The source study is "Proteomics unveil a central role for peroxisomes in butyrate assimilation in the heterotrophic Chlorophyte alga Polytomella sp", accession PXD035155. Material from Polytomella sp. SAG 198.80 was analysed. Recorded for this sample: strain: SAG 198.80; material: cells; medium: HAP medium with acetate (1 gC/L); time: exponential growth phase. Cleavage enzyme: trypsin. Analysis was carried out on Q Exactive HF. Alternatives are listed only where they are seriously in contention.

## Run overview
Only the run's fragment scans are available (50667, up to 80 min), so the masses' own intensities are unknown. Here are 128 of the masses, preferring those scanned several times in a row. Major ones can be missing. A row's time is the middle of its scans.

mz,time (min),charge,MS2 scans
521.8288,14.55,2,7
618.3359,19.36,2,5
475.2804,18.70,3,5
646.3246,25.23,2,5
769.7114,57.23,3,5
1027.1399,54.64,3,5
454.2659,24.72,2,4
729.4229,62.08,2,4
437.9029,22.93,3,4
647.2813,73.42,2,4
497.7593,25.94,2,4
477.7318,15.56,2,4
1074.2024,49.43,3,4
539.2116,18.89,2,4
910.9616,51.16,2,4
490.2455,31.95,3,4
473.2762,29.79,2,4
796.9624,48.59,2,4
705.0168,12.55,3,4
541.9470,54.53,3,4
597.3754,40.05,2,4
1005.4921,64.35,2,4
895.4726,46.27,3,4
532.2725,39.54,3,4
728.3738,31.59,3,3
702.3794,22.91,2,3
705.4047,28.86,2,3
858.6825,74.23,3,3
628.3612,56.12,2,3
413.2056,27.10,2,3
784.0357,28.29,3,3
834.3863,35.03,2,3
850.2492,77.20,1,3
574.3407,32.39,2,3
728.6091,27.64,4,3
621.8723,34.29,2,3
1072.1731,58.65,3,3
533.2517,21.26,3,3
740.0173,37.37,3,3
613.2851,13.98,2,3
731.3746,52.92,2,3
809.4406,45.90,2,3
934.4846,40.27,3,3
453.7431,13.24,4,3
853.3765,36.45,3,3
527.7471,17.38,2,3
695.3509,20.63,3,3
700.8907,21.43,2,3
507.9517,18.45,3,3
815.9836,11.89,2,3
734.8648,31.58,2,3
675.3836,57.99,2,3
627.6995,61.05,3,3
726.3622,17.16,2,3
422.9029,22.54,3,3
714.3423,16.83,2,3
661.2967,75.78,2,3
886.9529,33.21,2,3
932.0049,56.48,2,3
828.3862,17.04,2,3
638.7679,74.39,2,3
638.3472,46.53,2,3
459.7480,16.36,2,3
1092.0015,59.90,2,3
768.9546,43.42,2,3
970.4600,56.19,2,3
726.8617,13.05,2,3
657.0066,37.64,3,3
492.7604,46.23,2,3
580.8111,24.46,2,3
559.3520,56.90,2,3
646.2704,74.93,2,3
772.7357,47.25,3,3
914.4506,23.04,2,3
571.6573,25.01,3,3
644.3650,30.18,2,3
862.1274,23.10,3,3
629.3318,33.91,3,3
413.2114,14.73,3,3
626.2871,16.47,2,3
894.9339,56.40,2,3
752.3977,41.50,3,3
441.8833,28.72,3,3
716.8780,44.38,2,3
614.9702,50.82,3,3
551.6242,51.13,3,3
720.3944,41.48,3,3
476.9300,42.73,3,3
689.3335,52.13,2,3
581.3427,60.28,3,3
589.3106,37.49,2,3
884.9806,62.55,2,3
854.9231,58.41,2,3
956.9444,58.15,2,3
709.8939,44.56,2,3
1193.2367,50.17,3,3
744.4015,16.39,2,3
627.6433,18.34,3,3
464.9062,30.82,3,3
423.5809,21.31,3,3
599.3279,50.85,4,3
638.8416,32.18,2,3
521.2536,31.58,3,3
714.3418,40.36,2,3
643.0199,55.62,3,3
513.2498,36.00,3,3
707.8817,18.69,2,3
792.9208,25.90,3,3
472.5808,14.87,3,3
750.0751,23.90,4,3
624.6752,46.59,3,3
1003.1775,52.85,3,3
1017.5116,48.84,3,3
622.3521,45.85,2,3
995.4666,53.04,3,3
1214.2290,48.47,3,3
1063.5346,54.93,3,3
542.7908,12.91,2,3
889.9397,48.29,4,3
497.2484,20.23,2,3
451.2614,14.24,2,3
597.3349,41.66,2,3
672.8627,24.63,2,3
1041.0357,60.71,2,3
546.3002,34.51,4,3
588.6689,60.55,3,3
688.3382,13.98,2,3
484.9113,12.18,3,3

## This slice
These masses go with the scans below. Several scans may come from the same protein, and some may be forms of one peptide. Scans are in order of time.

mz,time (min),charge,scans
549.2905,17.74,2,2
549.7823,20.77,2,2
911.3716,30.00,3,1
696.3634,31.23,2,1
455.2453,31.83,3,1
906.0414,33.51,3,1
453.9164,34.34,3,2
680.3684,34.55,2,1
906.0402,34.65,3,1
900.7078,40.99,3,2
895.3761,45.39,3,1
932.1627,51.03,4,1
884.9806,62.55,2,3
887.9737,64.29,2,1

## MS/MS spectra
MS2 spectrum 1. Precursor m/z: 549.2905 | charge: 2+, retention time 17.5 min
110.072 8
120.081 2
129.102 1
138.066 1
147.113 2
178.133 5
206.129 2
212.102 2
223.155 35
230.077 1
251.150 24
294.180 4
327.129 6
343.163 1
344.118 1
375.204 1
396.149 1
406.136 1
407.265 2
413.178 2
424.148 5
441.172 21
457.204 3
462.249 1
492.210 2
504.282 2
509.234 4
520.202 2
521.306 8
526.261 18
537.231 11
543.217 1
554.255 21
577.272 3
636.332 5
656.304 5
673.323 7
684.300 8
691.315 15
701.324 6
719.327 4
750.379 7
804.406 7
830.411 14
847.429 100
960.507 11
Peak identities:
147.113	y1+ +K
294.180	y2+ +F
407.265	y3+ +L
521.306	y4+ +N
636.332	y5+ +D
750.379	y6+ +N
847.429	y7+ +P
960.507	y8+ +L
251.150	b2+ +HL
462.249	b4+ +PN
577.272	b5+ +D
691.315	b6+ +N
804.406	b7+ +L
129.102	y1-H2O+
504.282	y4-NH3+
830.411	y7-NH3+
223.155	a2+
212.102	int. PN
230.077	int. ND
327.129	int. PND
343.163	int. DNL
344.118	int. NDN
375.204	int. NLF
441.172	int. PNDN
457.204	int. NDNL
554.255	int. PNDNL
701.324	int. PNDNLF
110.072	H immonium
120.081	F immonium
Interpretation: HLPNDNLFK - firm
From: Citrate synthase (PPAR00522_LOCUS15355, A0A6U0X887, Polytomella parva)

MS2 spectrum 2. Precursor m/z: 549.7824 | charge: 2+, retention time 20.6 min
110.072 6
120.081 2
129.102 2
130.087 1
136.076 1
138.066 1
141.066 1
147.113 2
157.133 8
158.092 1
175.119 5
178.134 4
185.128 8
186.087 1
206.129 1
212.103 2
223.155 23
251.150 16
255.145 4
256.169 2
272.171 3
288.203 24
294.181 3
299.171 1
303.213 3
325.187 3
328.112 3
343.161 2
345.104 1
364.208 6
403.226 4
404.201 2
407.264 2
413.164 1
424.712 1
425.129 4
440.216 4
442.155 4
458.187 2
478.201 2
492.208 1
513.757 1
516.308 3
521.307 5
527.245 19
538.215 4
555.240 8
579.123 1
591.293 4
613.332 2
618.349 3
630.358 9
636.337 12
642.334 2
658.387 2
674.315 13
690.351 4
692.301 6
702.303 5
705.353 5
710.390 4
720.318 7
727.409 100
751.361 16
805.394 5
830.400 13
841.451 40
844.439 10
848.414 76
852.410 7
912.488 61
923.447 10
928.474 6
Compared with scan 1, the neutral mass is about 0.98 Da heavier. The peaks in common include that scan's b2+, y1+, y2+, y3+, y4+ and y5+. Moved by the same mass: scan 1's b6+ to 692.301, b7+ to 805.394, y6+ to 751.361, y7+ to 848.414.
Peak identities:
147.113	y1+ +K
294.181	y2+ +F
407.264	y3+ +L
521.307	y4+ +N
636.337	y5+ +D
751.361	y6+ +N[+0.9840]
848.414	y7+ +P
424.712	y7++
251.150	b2+ +HL
692.301	b6+
805.394	b7+ +L
129.102	y1-H2O+
130.087	y1-NH3+
830.400	y7-H2O+
223.155	a2+
328.112	int. PN[+0.9840]D
343.161	int. DNL
345.104	int. N[+0.9840]DN
442.155	int. PN[+0.9840]DN
458.187	int. N[+0.9840]DNL
555.240	int. PN[+0.9840]DNL
110.072	H immonium
120.081	F immonium
Interpretation: HLPN[+0.9840]DNLFK - firm
From: Citrate synthase (PPAR00522_LOCUS15355, A0A6U0X887, Polytomella parva)

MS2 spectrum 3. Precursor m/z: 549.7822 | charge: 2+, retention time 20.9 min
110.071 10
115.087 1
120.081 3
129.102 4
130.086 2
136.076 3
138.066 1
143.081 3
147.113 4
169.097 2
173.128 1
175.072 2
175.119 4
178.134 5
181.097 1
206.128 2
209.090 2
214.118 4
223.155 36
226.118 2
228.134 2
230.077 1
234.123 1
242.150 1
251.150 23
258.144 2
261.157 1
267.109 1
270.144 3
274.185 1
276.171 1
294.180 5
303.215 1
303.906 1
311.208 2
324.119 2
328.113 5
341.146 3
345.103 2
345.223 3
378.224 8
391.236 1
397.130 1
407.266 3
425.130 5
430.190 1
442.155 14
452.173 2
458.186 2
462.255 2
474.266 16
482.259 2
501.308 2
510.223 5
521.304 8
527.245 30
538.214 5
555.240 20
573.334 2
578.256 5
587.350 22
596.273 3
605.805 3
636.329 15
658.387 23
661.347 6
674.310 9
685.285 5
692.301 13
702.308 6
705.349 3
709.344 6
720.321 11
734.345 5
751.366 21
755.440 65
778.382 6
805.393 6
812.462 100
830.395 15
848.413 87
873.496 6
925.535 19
The same precursor as scan 2 and at about the same time. Shared peaks include scan 2's b7+, y1+, y2+, y3+, y4+, y5+, y6+ and y7+.
Peak identities:
147.113	y1+ +K
294.180	y2+ +F
407.266	y3+ +L
521.304	y4+ +N
261.157	y4++
636.329	y5+ +D
751.366	y6+ +N[+0.9840]
848.413	y7+ +P
251.150	b2+ +HL
578.256	b5+ +PN[+0.9840]D
692.301	b6+ +N
805.393	b7+ +L
129.102	y1-H2O+
130.086	y1-NH3+
276.171	y2-H2O+
734.345	y6-NH3+
830.395	y7-H2O+
223.155	a2+
328.113	int. PN[+0.9840]D
345.103	int. N[+0.9840]DN
442.155	int. PN[+0.9840]DN
458.186	int. N[+0.9840]DNL
555.240	int. PN[+0.9840]DNL
702.308	int. PN[+0.9840]DNLF
110.071	H immonium
120.081	F immonium
Interpretation: HLPN[+0.9840]DNLFK - firm
From: Citrate synthase (PPAR00522_LOCUS15355, A0A6U0X887, Polytomella parva)

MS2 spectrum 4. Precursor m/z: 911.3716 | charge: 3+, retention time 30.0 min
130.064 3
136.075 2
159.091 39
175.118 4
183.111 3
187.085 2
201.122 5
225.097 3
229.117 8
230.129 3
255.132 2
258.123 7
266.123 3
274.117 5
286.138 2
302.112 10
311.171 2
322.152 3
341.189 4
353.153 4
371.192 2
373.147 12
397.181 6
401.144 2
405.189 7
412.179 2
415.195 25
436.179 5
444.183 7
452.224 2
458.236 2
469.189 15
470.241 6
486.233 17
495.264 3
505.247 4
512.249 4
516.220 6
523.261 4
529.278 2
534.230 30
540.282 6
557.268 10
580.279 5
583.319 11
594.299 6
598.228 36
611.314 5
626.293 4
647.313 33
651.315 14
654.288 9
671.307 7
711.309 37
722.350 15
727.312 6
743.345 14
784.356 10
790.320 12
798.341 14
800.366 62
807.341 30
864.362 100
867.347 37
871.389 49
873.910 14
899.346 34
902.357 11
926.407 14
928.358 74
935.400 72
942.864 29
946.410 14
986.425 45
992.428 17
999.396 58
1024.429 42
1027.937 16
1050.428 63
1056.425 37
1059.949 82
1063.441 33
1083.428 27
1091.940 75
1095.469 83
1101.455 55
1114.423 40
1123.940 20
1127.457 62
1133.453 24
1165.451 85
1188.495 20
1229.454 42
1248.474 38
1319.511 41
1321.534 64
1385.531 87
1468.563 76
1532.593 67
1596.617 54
Peak identities:
175.118	y1+ +R
469.189	y3+ +MM[+31.9898]
598.228	y4+ +E
711.309	y5+ +I
436.179	y6++ +C[+57.0215]
928.358	y7+ +G
999.396	y8+ +A
1114.423	y9+ +D
1229.454	y10+ +D
1123.940	y19++
229.117	b2+ +LD
415.195	b3+ +W
486.233	b4+ +A
557.268	b5+ +A
671.307	b6+ +N
867.347	b15++
1091.940	y19-CH4SO++
397.181	b3-H2O+
654.288	b6-NH3+
201.122	a2+
458.236	a4+
136.075	Y immonium
159.091	W immonium
Interpretation: LDWAANLSHQM[+15.9949]GYDDAGC[+57.0215]IEMM[+31.9898]R - tentative or LDWAANLSHQM[+15.9949]GYDDAGC[+57.0215]IEM[+31.9898]MR - tentative
Too few site-determining ions to place the modification firmly.
From: Citrate synthase (PPAR00522_LOCUS15355, A0A6U0X887, Polytomella parva)

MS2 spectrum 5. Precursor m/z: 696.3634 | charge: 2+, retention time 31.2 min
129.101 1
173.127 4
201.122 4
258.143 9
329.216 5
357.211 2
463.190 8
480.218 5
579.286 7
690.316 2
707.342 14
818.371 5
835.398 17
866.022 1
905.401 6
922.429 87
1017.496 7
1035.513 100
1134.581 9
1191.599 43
Peak identities:
480.218	y3+ +W[+31.9898]SR
579.286	y4+ +V
707.342	y5+ +Q
835.398	y6+ +Q
922.429	y7+ +S
1035.513	y8+ +L
1134.581	y9+ +V
1191.599	y10+ +G
201.122	b2+ +SL
258.143	b3+ +G
357.211	b4+ +V
463.190	y3-NH3+
690.316	y5-NH3+
818.371	y6-NH3+
905.401	y7-NH3+
1017.496	y8-H2O+
173.127	a2+
329.216	a4+
Interpretation: SLGVLSQQVW[+31.9898]SR - good
From: Citrate synthase (PPAR00522_LOCUS15355, A0A6U0X887, Polytomella parva)

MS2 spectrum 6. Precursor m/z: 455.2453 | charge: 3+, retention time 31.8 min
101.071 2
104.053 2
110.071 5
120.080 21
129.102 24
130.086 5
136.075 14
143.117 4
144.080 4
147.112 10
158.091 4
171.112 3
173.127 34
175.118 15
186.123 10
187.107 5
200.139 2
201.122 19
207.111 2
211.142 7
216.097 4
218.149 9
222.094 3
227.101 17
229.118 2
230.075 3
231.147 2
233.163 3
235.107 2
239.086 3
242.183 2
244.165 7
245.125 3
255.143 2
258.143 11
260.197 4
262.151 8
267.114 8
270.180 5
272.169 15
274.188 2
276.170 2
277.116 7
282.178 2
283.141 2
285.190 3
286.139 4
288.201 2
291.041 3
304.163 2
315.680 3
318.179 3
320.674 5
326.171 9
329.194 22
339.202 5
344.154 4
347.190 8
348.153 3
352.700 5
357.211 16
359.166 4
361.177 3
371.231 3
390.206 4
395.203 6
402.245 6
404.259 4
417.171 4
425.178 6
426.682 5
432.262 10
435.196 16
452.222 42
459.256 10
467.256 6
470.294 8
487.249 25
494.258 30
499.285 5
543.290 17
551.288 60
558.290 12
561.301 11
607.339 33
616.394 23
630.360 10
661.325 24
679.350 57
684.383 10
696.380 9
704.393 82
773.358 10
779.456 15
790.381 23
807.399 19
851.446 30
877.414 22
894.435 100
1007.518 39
Relative to scan 5, the neutral mass is about 28.00 Da lighter. Recurring here: that scan's b2+, b3+ and b4+. Shifted by that mass: that scan's y3+ to 452.222, y4+ to 551.288, y5+ to 679.350, y6+ to 807.399, y7+ to 894.435.
Peak identities:
175.118	y1+ +R
262.151	y2+ +S
452.222	y3+ +W[+3.9949]
551.288	y4+ +V
679.350	y5+ +Q
807.399	y6+ +Q
894.435	y7+ +S
1007.518	y8+ +L
201.122	b2+ +SL
258.143	b3+ +G
357.211	b4+ +V
470.294	b5+ +L
158.091	y1-NH3+
245.125	y2-NH3+
435.196	y3-NH3+
790.381	y6-NH3+
395.203	y6-H2O++
877.414	y7-NH3+
339.202	b4-H2O+
173.127	a2+
143.117	int. LG-CO
171.112	int. LG
216.097	int. SQ
270.180	int. LGV
344.154	int. SQQ
101.071	Q immonium
Interpretation: SLGVLSQQVW[+3.9949]SR - good
From: Citrate synthase (PPAR00522_LOCUS15355, A0A6U0X887, Polytomella parva)

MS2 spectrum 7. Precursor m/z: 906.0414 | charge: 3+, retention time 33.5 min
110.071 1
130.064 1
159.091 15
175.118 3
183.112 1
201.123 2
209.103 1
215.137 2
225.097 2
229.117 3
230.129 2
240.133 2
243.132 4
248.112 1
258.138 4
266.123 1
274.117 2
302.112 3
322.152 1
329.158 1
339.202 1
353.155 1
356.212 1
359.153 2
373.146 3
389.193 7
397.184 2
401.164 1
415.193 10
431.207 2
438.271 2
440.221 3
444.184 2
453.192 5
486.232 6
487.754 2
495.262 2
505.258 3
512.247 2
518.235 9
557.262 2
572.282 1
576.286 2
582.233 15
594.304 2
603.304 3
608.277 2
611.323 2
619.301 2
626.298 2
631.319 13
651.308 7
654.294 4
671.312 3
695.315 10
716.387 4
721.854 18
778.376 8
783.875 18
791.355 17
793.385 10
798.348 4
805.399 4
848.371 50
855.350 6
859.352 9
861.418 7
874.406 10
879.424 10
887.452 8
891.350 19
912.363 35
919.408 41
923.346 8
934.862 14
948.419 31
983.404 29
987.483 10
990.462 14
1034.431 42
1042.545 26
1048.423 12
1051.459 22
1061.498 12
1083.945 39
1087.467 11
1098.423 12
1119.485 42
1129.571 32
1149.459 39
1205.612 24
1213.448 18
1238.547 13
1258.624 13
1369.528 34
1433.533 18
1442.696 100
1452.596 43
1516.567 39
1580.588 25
Peak identities:
175.118	y1+ +R
322.152	y2+ +M[+15.9949]
453.192	y3+ +M
582.233	y4+ +E
695.315	y5+ +I
855.350	y6+ +C[+57.0215]
912.363	y7+ +G
983.404	y8+ +A
1098.423	y9+ +D
1213.448	y10+ +D
1433.533	y12+ +GY
1580.588	y13+ +M[+15.9949]
923.346	y15++ +HQ
229.117	b2+ +LD
415.193	b3+ +W
486.232	b4+ +A
557.262	b5+ +A
671.312	b6+ +N
389.193	y3-CH4SO+
518.235	y4-CH4SO+
631.319	y5-CH4SO+
848.371	y7-CH4SO+
919.408	y8-CH4SO+
1034.431	y9-CH4SO+
1149.459	y10-CH4SO+
1516.567	y13-CH4SO+
891.350	y15-CH4SO++
397.184	b3-H2O+
654.294	b6-NH3+
990.462	b9-H2O+
201.123	a2+
329.158	int. WAA
353.155	int. SHQ
373.146	int. DWA
444.184	int. DWAA
110.071	H immonium
159.091	W immonium
Interpretation: LDWAANLSHQM[+15.9949]GYDDAGC[+57.0215]IEMM[+15.9949]R - good or LDWAANLSHQM[+15.9949]GYDDAGC[+57.0215]IEM[+15.9949]MR - speculative
Too few site-determining ions to place the modification firmly.
From: Citrate synthase (PPAR00522_LOCUS15355, A0A6U0X887, Polytomella parva)

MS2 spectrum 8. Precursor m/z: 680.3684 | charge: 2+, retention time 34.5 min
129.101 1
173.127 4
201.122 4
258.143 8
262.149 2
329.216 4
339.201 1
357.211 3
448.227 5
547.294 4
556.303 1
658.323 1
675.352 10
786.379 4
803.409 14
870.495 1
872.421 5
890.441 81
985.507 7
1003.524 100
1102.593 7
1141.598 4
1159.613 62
Against scan 6, the neutral mass is about 3.99 Da lighter. The peaks in common include that scan's b2+, b3+, b4+ and y2+. Shifted by that mass: scan 6's y3+ to 448.227, y4+ to 547.294, y5+ to 675.352, y6+ to 803.409, y7+ to 890.441.
Peak identities:
262.149	y2+ +SR
448.227	y3+ +W
547.294	y4+ +V
675.352	y5+ +Q
803.409	y6+ +Q
890.441	y7+ +S
1003.524	y8+ +L
1102.593	y9+ +V
1159.613	y10+ +G
201.122	b2+ +SL
258.143	b3+ +G
357.211	b4+ +V
658.323	y5-NH3+
786.379	y6-NH3+
985.507	y8-H2O+
1141.598	y10-H2O+
339.201	b4-H2O+
173.127	a2+
329.216	a4+
Interpretation: SLGVLSQQVWSR - firm
From: Citrate synthase (PPAR00522_LOCUS15355, A0A6U0X887, Polytomella parva)

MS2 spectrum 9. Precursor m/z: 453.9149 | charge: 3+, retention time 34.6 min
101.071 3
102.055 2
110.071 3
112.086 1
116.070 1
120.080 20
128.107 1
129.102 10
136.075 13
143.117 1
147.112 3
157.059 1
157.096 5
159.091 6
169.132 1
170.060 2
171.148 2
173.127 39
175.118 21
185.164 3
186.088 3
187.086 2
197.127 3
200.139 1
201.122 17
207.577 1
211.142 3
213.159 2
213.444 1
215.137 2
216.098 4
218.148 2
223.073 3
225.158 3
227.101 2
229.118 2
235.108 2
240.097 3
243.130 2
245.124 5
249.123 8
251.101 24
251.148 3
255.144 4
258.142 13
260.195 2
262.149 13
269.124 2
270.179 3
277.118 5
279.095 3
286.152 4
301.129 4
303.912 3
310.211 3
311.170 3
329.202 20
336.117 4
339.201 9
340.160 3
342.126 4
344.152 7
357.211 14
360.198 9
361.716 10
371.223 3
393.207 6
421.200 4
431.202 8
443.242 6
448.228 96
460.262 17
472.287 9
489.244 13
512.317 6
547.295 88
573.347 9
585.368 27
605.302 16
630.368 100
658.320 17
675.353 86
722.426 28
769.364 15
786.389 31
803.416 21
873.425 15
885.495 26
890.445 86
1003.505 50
The same neutral mass as scan 8, in a different charge state and at about the same time. Recurring here: scan 8's b3+, b4+, y2+, y3+, y4+, y5+, y6+ and y7+.
Peak identities:
175.118	y1+ +R
262.149	y2+ +S
448.228	y3+ +W
547.295	y4+ +V
675.353	y5+ +Q
803.416	y6+ +Q
890.445	y7+ +S
201.122	b2+ +SL
258.142	b3+ +G
357.211	b4+ +V
245.124	y2-NH3+
431.202	y3-NH3+
658.320	y5-NH3+
786.389	y6-NH3+
393.207	y6-H2O++
339.201	b4-H2O+
173.127	a2+
129.102	int. GV-CO
157.096	int. GV
185.164	int. VL-CO
213.159	int. VL
216.098	int. SQ
270.179	int. LGV
286.152	int. VW
344.152	int. SQQ
101.071	Q immonium
112.086	R-NH3 immonium
159.091	W immonium
Interpretation: SLGVLSQQVWSR - firm
From: Citrate synthase (PPAR00522_LOCUS15355, A0A6U0X887, Polytomella parva)

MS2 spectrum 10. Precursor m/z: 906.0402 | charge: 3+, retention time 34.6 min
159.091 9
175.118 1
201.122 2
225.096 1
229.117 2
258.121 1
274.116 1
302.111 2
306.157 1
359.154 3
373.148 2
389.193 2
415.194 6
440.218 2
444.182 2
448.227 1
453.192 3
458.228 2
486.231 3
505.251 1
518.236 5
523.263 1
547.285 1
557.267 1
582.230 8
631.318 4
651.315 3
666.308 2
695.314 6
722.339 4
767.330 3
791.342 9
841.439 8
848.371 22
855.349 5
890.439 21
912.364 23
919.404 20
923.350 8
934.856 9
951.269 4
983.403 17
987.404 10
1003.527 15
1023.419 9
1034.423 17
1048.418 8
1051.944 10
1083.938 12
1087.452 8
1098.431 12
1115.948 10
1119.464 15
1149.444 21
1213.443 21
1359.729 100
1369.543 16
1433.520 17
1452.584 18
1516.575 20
The same precursor as scan 7. A modification may sit on another residue here, which would move the fragments between the two sites. Shared peaks include scan 7's y4+, y5+, y6+, y7+, y8+, y9+, y10+ and y15++.
Peak identities:
175.118	y1+ +R
306.157	y2+ +M
453.192	y3+ +M[+15.9949]
582.230	y4+ +E
695.314	y5+ +I
855.349	y6+ +C[+57.0215]
912.364	y7+ +G
983.403	y8+ +A
1098.431	y9+ +D
1213.443	y10+ +D
923.350	y15++
1115.948	y19++
229.117	b2+ +LD
415.194	b3+ +W
486.231	b4+ +A
557.267	b5+ +A
389.193	y3-CH4SO+
518.236	y4-CH4SO+
631.318	y5-CH4SO+
848.371	y7-CH4SO+
919.404	y8-CH4SO+
1369.543	y12-CH4SO+
1516.575	y13-CH4SO+
201.122	a2+
373.148	int. DWA
444.182	int. DWAA
159.091	W immonium
Interpretation: LDWAANLSHQM[+15.9949]GYDDAGC[+57.0215]IEM[+15.9949]MR - good or LDWAANLSHQM[+15.9949]GYDDAGC[+57.0215]IEMM[+15.9949]R - speculative
Too few site-determining ions to place the modification firmly.
From: Citrate synthase (PPAR00522_LOCUS15355, A0A6U0X887, Polytomella parva)

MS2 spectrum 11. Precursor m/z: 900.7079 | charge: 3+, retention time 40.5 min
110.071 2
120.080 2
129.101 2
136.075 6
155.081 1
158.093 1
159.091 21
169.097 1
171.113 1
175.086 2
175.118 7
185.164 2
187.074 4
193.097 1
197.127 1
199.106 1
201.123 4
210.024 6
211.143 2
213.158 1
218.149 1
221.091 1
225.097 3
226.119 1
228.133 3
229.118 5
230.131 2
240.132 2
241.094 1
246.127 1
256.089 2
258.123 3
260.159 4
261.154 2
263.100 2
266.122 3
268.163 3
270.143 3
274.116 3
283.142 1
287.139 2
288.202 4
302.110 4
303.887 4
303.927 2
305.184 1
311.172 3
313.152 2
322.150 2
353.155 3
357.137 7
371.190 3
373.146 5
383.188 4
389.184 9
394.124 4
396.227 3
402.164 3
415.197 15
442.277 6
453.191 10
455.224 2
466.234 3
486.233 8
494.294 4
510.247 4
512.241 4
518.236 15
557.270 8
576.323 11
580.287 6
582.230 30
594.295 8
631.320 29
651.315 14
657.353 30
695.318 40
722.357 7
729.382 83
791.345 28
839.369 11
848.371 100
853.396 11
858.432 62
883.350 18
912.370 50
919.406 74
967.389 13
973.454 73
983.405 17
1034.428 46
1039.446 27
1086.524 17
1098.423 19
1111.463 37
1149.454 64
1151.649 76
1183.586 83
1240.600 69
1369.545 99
Relative to scan 10, the neutral mass is about 16.00 Da lighter. Recurring here: that scan's b5+, y1+, y3+, y4+, y5+, y7+, y8+ and y9+.
Peak identities:
175.118	y1+ +R
322.150	y2+ +M[+15.9949]
453.191	y3+ +M
582.230	y4+ +E
695.318	y5+ +I
912.370	y7+ +GC[+57.0215]
983.405	y8+ +A
1098.423	y9+ +D
229.118	b2+ +LD
415.197	b3+ +W
486.233	b4+ +A
557.270	b5+ +A
158.093	y1-NH3+
518.236	y4-CH4SO+
631.320	y5-CH4SO+
791.345	y6-CH4SO+
848.371	y7-CH4SO+
919.406	y8-CH4SO+
1034.428	y9-CH4SO+
1149.454	y10-CH4SO+
1369.545	y12-CH4SO+
201.123	a2+
110.071	H immonium
136.075	Y immonium
159.091	W immonium
Interpretation: LDWAANLSHQMGYDDAGC[+57.0215]IEMM[+15.9949]R - fair or LDWAANLSHQMGYDDAGC[+57.0215]IEM[+15.9949]MR - speculative
Too few site-determining ions to place the modification firmly.
From: Citrate synthase (PPAR00522_LOCUS15355, A0A6U0X887, Polytomella parva)

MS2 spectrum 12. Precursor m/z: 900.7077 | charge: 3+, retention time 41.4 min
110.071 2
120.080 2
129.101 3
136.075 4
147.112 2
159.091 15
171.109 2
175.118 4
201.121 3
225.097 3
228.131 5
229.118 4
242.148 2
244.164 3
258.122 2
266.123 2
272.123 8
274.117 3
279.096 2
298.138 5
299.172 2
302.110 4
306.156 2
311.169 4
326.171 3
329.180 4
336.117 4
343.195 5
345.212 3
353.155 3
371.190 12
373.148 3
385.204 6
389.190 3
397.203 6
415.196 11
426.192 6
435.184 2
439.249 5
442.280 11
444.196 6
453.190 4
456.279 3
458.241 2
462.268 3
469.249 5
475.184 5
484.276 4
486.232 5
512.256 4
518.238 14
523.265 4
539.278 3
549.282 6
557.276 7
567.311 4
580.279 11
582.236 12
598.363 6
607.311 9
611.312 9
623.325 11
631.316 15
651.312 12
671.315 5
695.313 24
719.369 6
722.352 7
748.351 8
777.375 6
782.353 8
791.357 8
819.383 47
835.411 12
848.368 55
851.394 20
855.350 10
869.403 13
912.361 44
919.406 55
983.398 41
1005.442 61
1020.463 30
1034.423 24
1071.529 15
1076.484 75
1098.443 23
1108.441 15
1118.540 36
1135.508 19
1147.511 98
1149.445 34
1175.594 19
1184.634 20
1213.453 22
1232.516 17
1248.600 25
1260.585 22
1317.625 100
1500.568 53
Relative to scan 10, the neutral mass is about 16.00 Da lighter. Recurring here: scan 10's y3+, y4+, y5+, y6+, y7+, y8+, y9+ and y10+.
Peak identities:
175.118	y1+ +R
306.156	y2+ +M
453.190	y3+ +M[+15.9949]
582.236	y4+ +E
695.313	y5+ +I
855.350	y6+ +C[+57.0215]
912.361	y7+ +G
983.398	y8+ +A
1098.443	y9+ +D
1213.453	y10+ +D
229.118	b2+ +LD
415.196	b3+ +W
486.232	b4+ +A
557.276	b5+ +A
671.315	b6+ +N
435.184	y3-H2O+
518.238	y4-CH4SO+
631.316	y5-CH4SO+
848.368	y7-CH4SO+
919.406	y8-CH4SO+
1118.540	b10-H2O+
201.121	a2+
110.071	H immonium
136.075	Y immonium
159.091	W immonium
Interpretation: LDWAANLSHQMGYDDAGC[+57.0215]IEM[+15.9949]MR - good or LDWAANLSHQMGYDDAGC[+57.0215]IEMM[+15.9949]R - speculative
Too few site-determining ions to place the modification firmly.
From: Citrate synthase (PPAR00522_LOCUS15355, A0A6U0X887, Polytomella parva)

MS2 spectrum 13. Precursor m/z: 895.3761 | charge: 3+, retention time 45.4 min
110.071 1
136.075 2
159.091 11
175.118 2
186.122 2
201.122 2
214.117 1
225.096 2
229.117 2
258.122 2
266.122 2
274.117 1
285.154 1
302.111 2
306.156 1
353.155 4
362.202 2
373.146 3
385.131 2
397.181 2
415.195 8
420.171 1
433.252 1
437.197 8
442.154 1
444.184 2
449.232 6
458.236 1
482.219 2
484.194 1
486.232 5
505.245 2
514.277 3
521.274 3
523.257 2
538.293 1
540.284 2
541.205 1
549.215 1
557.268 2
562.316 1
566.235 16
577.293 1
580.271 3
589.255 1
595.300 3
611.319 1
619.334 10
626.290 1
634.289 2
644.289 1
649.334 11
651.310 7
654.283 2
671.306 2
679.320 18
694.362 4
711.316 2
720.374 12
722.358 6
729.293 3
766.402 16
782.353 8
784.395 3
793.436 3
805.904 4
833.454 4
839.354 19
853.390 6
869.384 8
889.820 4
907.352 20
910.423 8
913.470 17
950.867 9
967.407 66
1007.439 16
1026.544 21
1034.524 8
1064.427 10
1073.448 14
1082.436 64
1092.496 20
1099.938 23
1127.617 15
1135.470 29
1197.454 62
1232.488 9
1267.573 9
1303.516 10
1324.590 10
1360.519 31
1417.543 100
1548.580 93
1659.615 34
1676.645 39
Against scan 12, the neutral mass is about 15.99 Da lighter. Recurring here: that scan's b2+, b3+, b4+, b5+, b6+, y1+ and y2+. Moved by the same mass: scan 12's y3+ to 437.197, y4+ to 566.235, y5+ to 679.320, y6+ to 839.354, y8+ to 967.407.
Peak identities:
175.118	y1+ +R
306.156	y2+ +M
437.197	y3+ +M
566.235	y4+ +E
679.320	y5+ +I
839.354	y6+ +C[+57.0215]
967.407	y8+ +AG
1082.436	y9+ +D
1197.454	y10+ +D
1360.519	y11+ +Y
1417.543	y12+ +G
1548.580	y13+ +M
1676.645	y14+ +Q
907.352	y15++ +H
950.867	y16++ +S
1064.427	y18++ +NL
1099.938	y19++ +A
1135.470	y20++ +A
229.117	b2+ +LD
415.195	b3+ +W
486.232	b4+ +A
557.268	b5+ +A
671.306	b6+ +N
784.395	b7+ +L
1267.573	b11+
634.289	b11++
1324.590	b12+ +G
420.171	y3-NH3+
549.215	y4-NH3+
1659.615	y14-NH3+
397.181	b3-H2O+
654.283	b6-NH3+
201.122	a2+
458.236	a4+
225.096	int. SH
258.122	int. WA
266.122	int. HQ
274.117	int. C[+57.0215]I
302.111	int. DW
353.155	int. SHQ
373.146	int. DWA
444.184	int. DWAA
484.194	int. SHQM
110.071	H immonium
136.075	Y immonium
159.091	W immonium
Interpretation: LDWAANLSHQMGYDDAGC[+57.0215]IEMMR - firm
From: Citrate synthase (PPAR00522_LOCUS15355, A0A6U0X887, Polytomella parva)

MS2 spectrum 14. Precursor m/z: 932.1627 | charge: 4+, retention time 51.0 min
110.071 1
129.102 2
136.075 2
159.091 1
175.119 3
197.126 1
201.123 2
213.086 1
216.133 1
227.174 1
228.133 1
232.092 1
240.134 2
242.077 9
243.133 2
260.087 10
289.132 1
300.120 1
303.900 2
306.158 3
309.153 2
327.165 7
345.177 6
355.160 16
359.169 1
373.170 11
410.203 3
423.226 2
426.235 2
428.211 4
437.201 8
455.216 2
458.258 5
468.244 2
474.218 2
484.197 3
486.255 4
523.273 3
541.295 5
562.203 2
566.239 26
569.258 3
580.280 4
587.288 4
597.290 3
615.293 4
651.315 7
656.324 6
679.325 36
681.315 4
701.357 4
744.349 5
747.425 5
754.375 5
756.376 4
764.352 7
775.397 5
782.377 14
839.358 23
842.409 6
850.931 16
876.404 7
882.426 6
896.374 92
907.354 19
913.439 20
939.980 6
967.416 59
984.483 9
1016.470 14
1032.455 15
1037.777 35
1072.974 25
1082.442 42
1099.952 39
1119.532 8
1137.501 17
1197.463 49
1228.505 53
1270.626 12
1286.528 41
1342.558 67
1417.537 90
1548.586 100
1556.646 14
Relative to scan 13, this peptide measures about 1041.52 Da heavier. The peaks in common include that scan's y6+, y8+, y9+, y10+, y12+, y13+, y15++ and y19++. Moved by the same mass: scan 13's b2+ to 1270.626 (b12+ here).
Peak identities:
175.119	y1+ +R
306.158	y2+ +M
437.201	y3+ +M
566.239	y4+ +E
679.325	y5+ +I
839.358	y6+ +C[+57.0215]
896.374	y7+ +G
967.416	y8+ +A
1082.442	y9+ +D
1197.463	y10+ +D
1417.537	y12+ +GY
1548.586	y13+ +M
907.354	y15++ +HQ
1099.952	y19++
1228.505	y21++ +WA
1342.558	y23++ +LD
1037.777	y27+++
260.087	b3+ +N[+0.9840]GS
373.170	b4+ +I
486.255	b5+ +I
615.293	b6+ +E
1270.626	b12+
764.352	b14++ +WA
913.439	b17++ +ANL
289.132	y2-NH3+
242.077	b3-H2O+
355.160	b4-H2O+
468.244	b5-H2O+
597.290	b6-H2O+
1016.470	b19-H2O++
232.092	a3+
345.177	a4+
458.258	a5+
201.123	int. SI
213.086	int. PD
216.133	int. SK
227.174	int. II
228.133	int. NL
243.133	int. IE
300.120	int. PDS
428.211	int. PDSK
484.197	int. SHQM
541.295	int. PDSKL
656.324	int. PDSKLD
110.071	H immonium
136.075	Y immonium
159.091	W immonium
Interpretation: N[+0.9840]GSIIEPDSKLDWAANLSHQMGYDDAGC[+57.0215]IEMMR - firm
From: Citrate synthase (PPAR00522_LOCUS15355, A0A6U0X887, Polytomella parva)

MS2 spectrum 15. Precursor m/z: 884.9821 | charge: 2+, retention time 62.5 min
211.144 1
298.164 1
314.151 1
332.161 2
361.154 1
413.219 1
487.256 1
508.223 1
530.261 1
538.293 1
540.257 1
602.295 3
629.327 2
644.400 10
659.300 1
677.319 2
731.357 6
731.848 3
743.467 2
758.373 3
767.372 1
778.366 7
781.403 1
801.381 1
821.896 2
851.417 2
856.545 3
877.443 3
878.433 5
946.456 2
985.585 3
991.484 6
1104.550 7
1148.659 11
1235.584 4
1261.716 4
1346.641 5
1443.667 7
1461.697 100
Peak identities:
644.400	y6+
743.467	y7+ +V
856.545	y8+ +I
985.585	y9+ +E
1148.659	y10+ +Y
361.154	b3+ +M[+15.9949]VN
508.223	b4+ +F
Interpretation: M[+15.9949]VNFLYEIVPTVLSK - firm
From: Citrate synthase (PPAR00522_LOCUS15355, A0A6U0X887, Polytomella parva)

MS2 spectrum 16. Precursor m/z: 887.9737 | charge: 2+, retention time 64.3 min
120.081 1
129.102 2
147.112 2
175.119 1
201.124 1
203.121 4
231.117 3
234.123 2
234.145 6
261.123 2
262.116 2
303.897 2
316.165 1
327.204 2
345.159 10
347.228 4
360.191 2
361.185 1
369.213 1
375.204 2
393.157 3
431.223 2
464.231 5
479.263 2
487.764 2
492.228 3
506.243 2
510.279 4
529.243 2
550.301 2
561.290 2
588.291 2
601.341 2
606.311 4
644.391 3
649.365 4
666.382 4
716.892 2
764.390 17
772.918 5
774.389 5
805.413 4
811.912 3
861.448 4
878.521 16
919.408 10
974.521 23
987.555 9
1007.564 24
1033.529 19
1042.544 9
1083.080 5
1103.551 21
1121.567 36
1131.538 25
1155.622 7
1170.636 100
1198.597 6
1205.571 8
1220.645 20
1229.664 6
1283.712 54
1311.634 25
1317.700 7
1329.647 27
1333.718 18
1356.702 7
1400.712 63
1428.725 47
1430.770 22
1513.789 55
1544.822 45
Peak identities:
147.112	y1+ +K
234.145	y2+ +S
347.228	y3+ +L
644.391	y6+ +PTV
1007.564	y9+ +E[+21.9819]IV
1170.636	y10+ +Y
1283.712	y11+ +L
1430.770	y12+ +F
1544.822	y13+ +N
772.918	y13++
231.117	b2+ +MV
345.159	b3+ +N
492.228	b4+ +F
919.408	b7+ +LYE[+21.9819]
1131.538	b9+ +IV
1329.647	b11+ +PT
1428.725	b12+ +V
129.102	y1-H2O+
588.291	b5-NH3+
1311.634	b11-H2O+
203.121	a2+
464.231	a4+
1103.551	a9+
201.124	int. TV
234.123	int. NF-CO
262.116	int. NF
361.185	int. VNF
375.204	int. NFL
120.081	F immonium
Interpretation: MVNFLYEIVPTVLSK + a sodium ion in place of a proton (+21.982 Da) (site open) - good
From: Citrate synthase (PPAR00522_LOCUS15355, A0A6U0X887, Polytomella parva)

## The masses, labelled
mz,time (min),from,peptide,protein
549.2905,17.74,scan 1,HLPNDNLFK,Citrate synthase (A0A6U0X887)
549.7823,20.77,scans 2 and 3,HLPN[+0.9840]DNLFK,Citrate synthase (A0A6U0X887)
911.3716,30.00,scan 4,LDWAANLSHQM[+15.9949]GYDDAGC[+57.0215]IEMM[+31.9898]R (site uncertain),Citrate synthase (A0A6U0X887)
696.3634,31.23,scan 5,SLGVLSQQVW[+31.9898]SR,Citrate synthase (A0A6U0X887)
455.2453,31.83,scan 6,SLGVLSQQVW[+3.9949]SR,Citrate synthase (A0A6U0X887)
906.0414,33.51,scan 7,LDWAANLSHQM[+15.9949]GYDDAGC[+57.0215]IEMM[+15.9949]R (site uncertain),Citrate synthase (A0A6U0X887)
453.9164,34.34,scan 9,SLGVLSQQVWSR,Citrate synthase (A0A6U0X887)
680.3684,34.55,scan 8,SLGVLSQQVWSR,Citrate synthase (A0A6U0X887)
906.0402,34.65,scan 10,LDWAANLSHQM[+15.9949]GYDDAGC[+57.0215]IEM[+15.9949]MR (site uncertain),Citrate synthase (A0A6U0X887)
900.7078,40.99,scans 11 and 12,LDWAANLSHQMGYDDAGC[+57.0215]IEM[+15.9949]MR (site uncertain),Citrate synthase (A0A6U0X887)
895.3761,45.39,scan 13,LDWAANLSHQMGYDDAGC[+57.0215]IEMMR,Citrate synthase (A0A6U0X887)
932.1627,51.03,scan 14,N[+0.9840]GSIIEPDSKLDWAANLSHQMGYDDAGC[+57.0215]IEMMR,Citrate synthase (A0A6U0X887)
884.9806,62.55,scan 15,M[+15.9949]VNFLYEIVPTVLSK,Citrate synthase (A0A6U0X887)
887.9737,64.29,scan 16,MVNFLYEIVPTVLSK with a sodium ion in place of a proton (+21.982 Da) (unlocalised),Citrate synthase (A0A6U0X887)

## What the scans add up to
- Scans 1, 2, 3, 4, 5, 6, 7, 8, 9, 10, 11, 12, 13, 14, 15 and 16: 5 peptides of Citrate synthase (PPAR00522_LOCUS15355, A0A6U0X887, Polytomella parva). These scans cover residues 225-257, 368-391 and 430-441 of its 463 residues.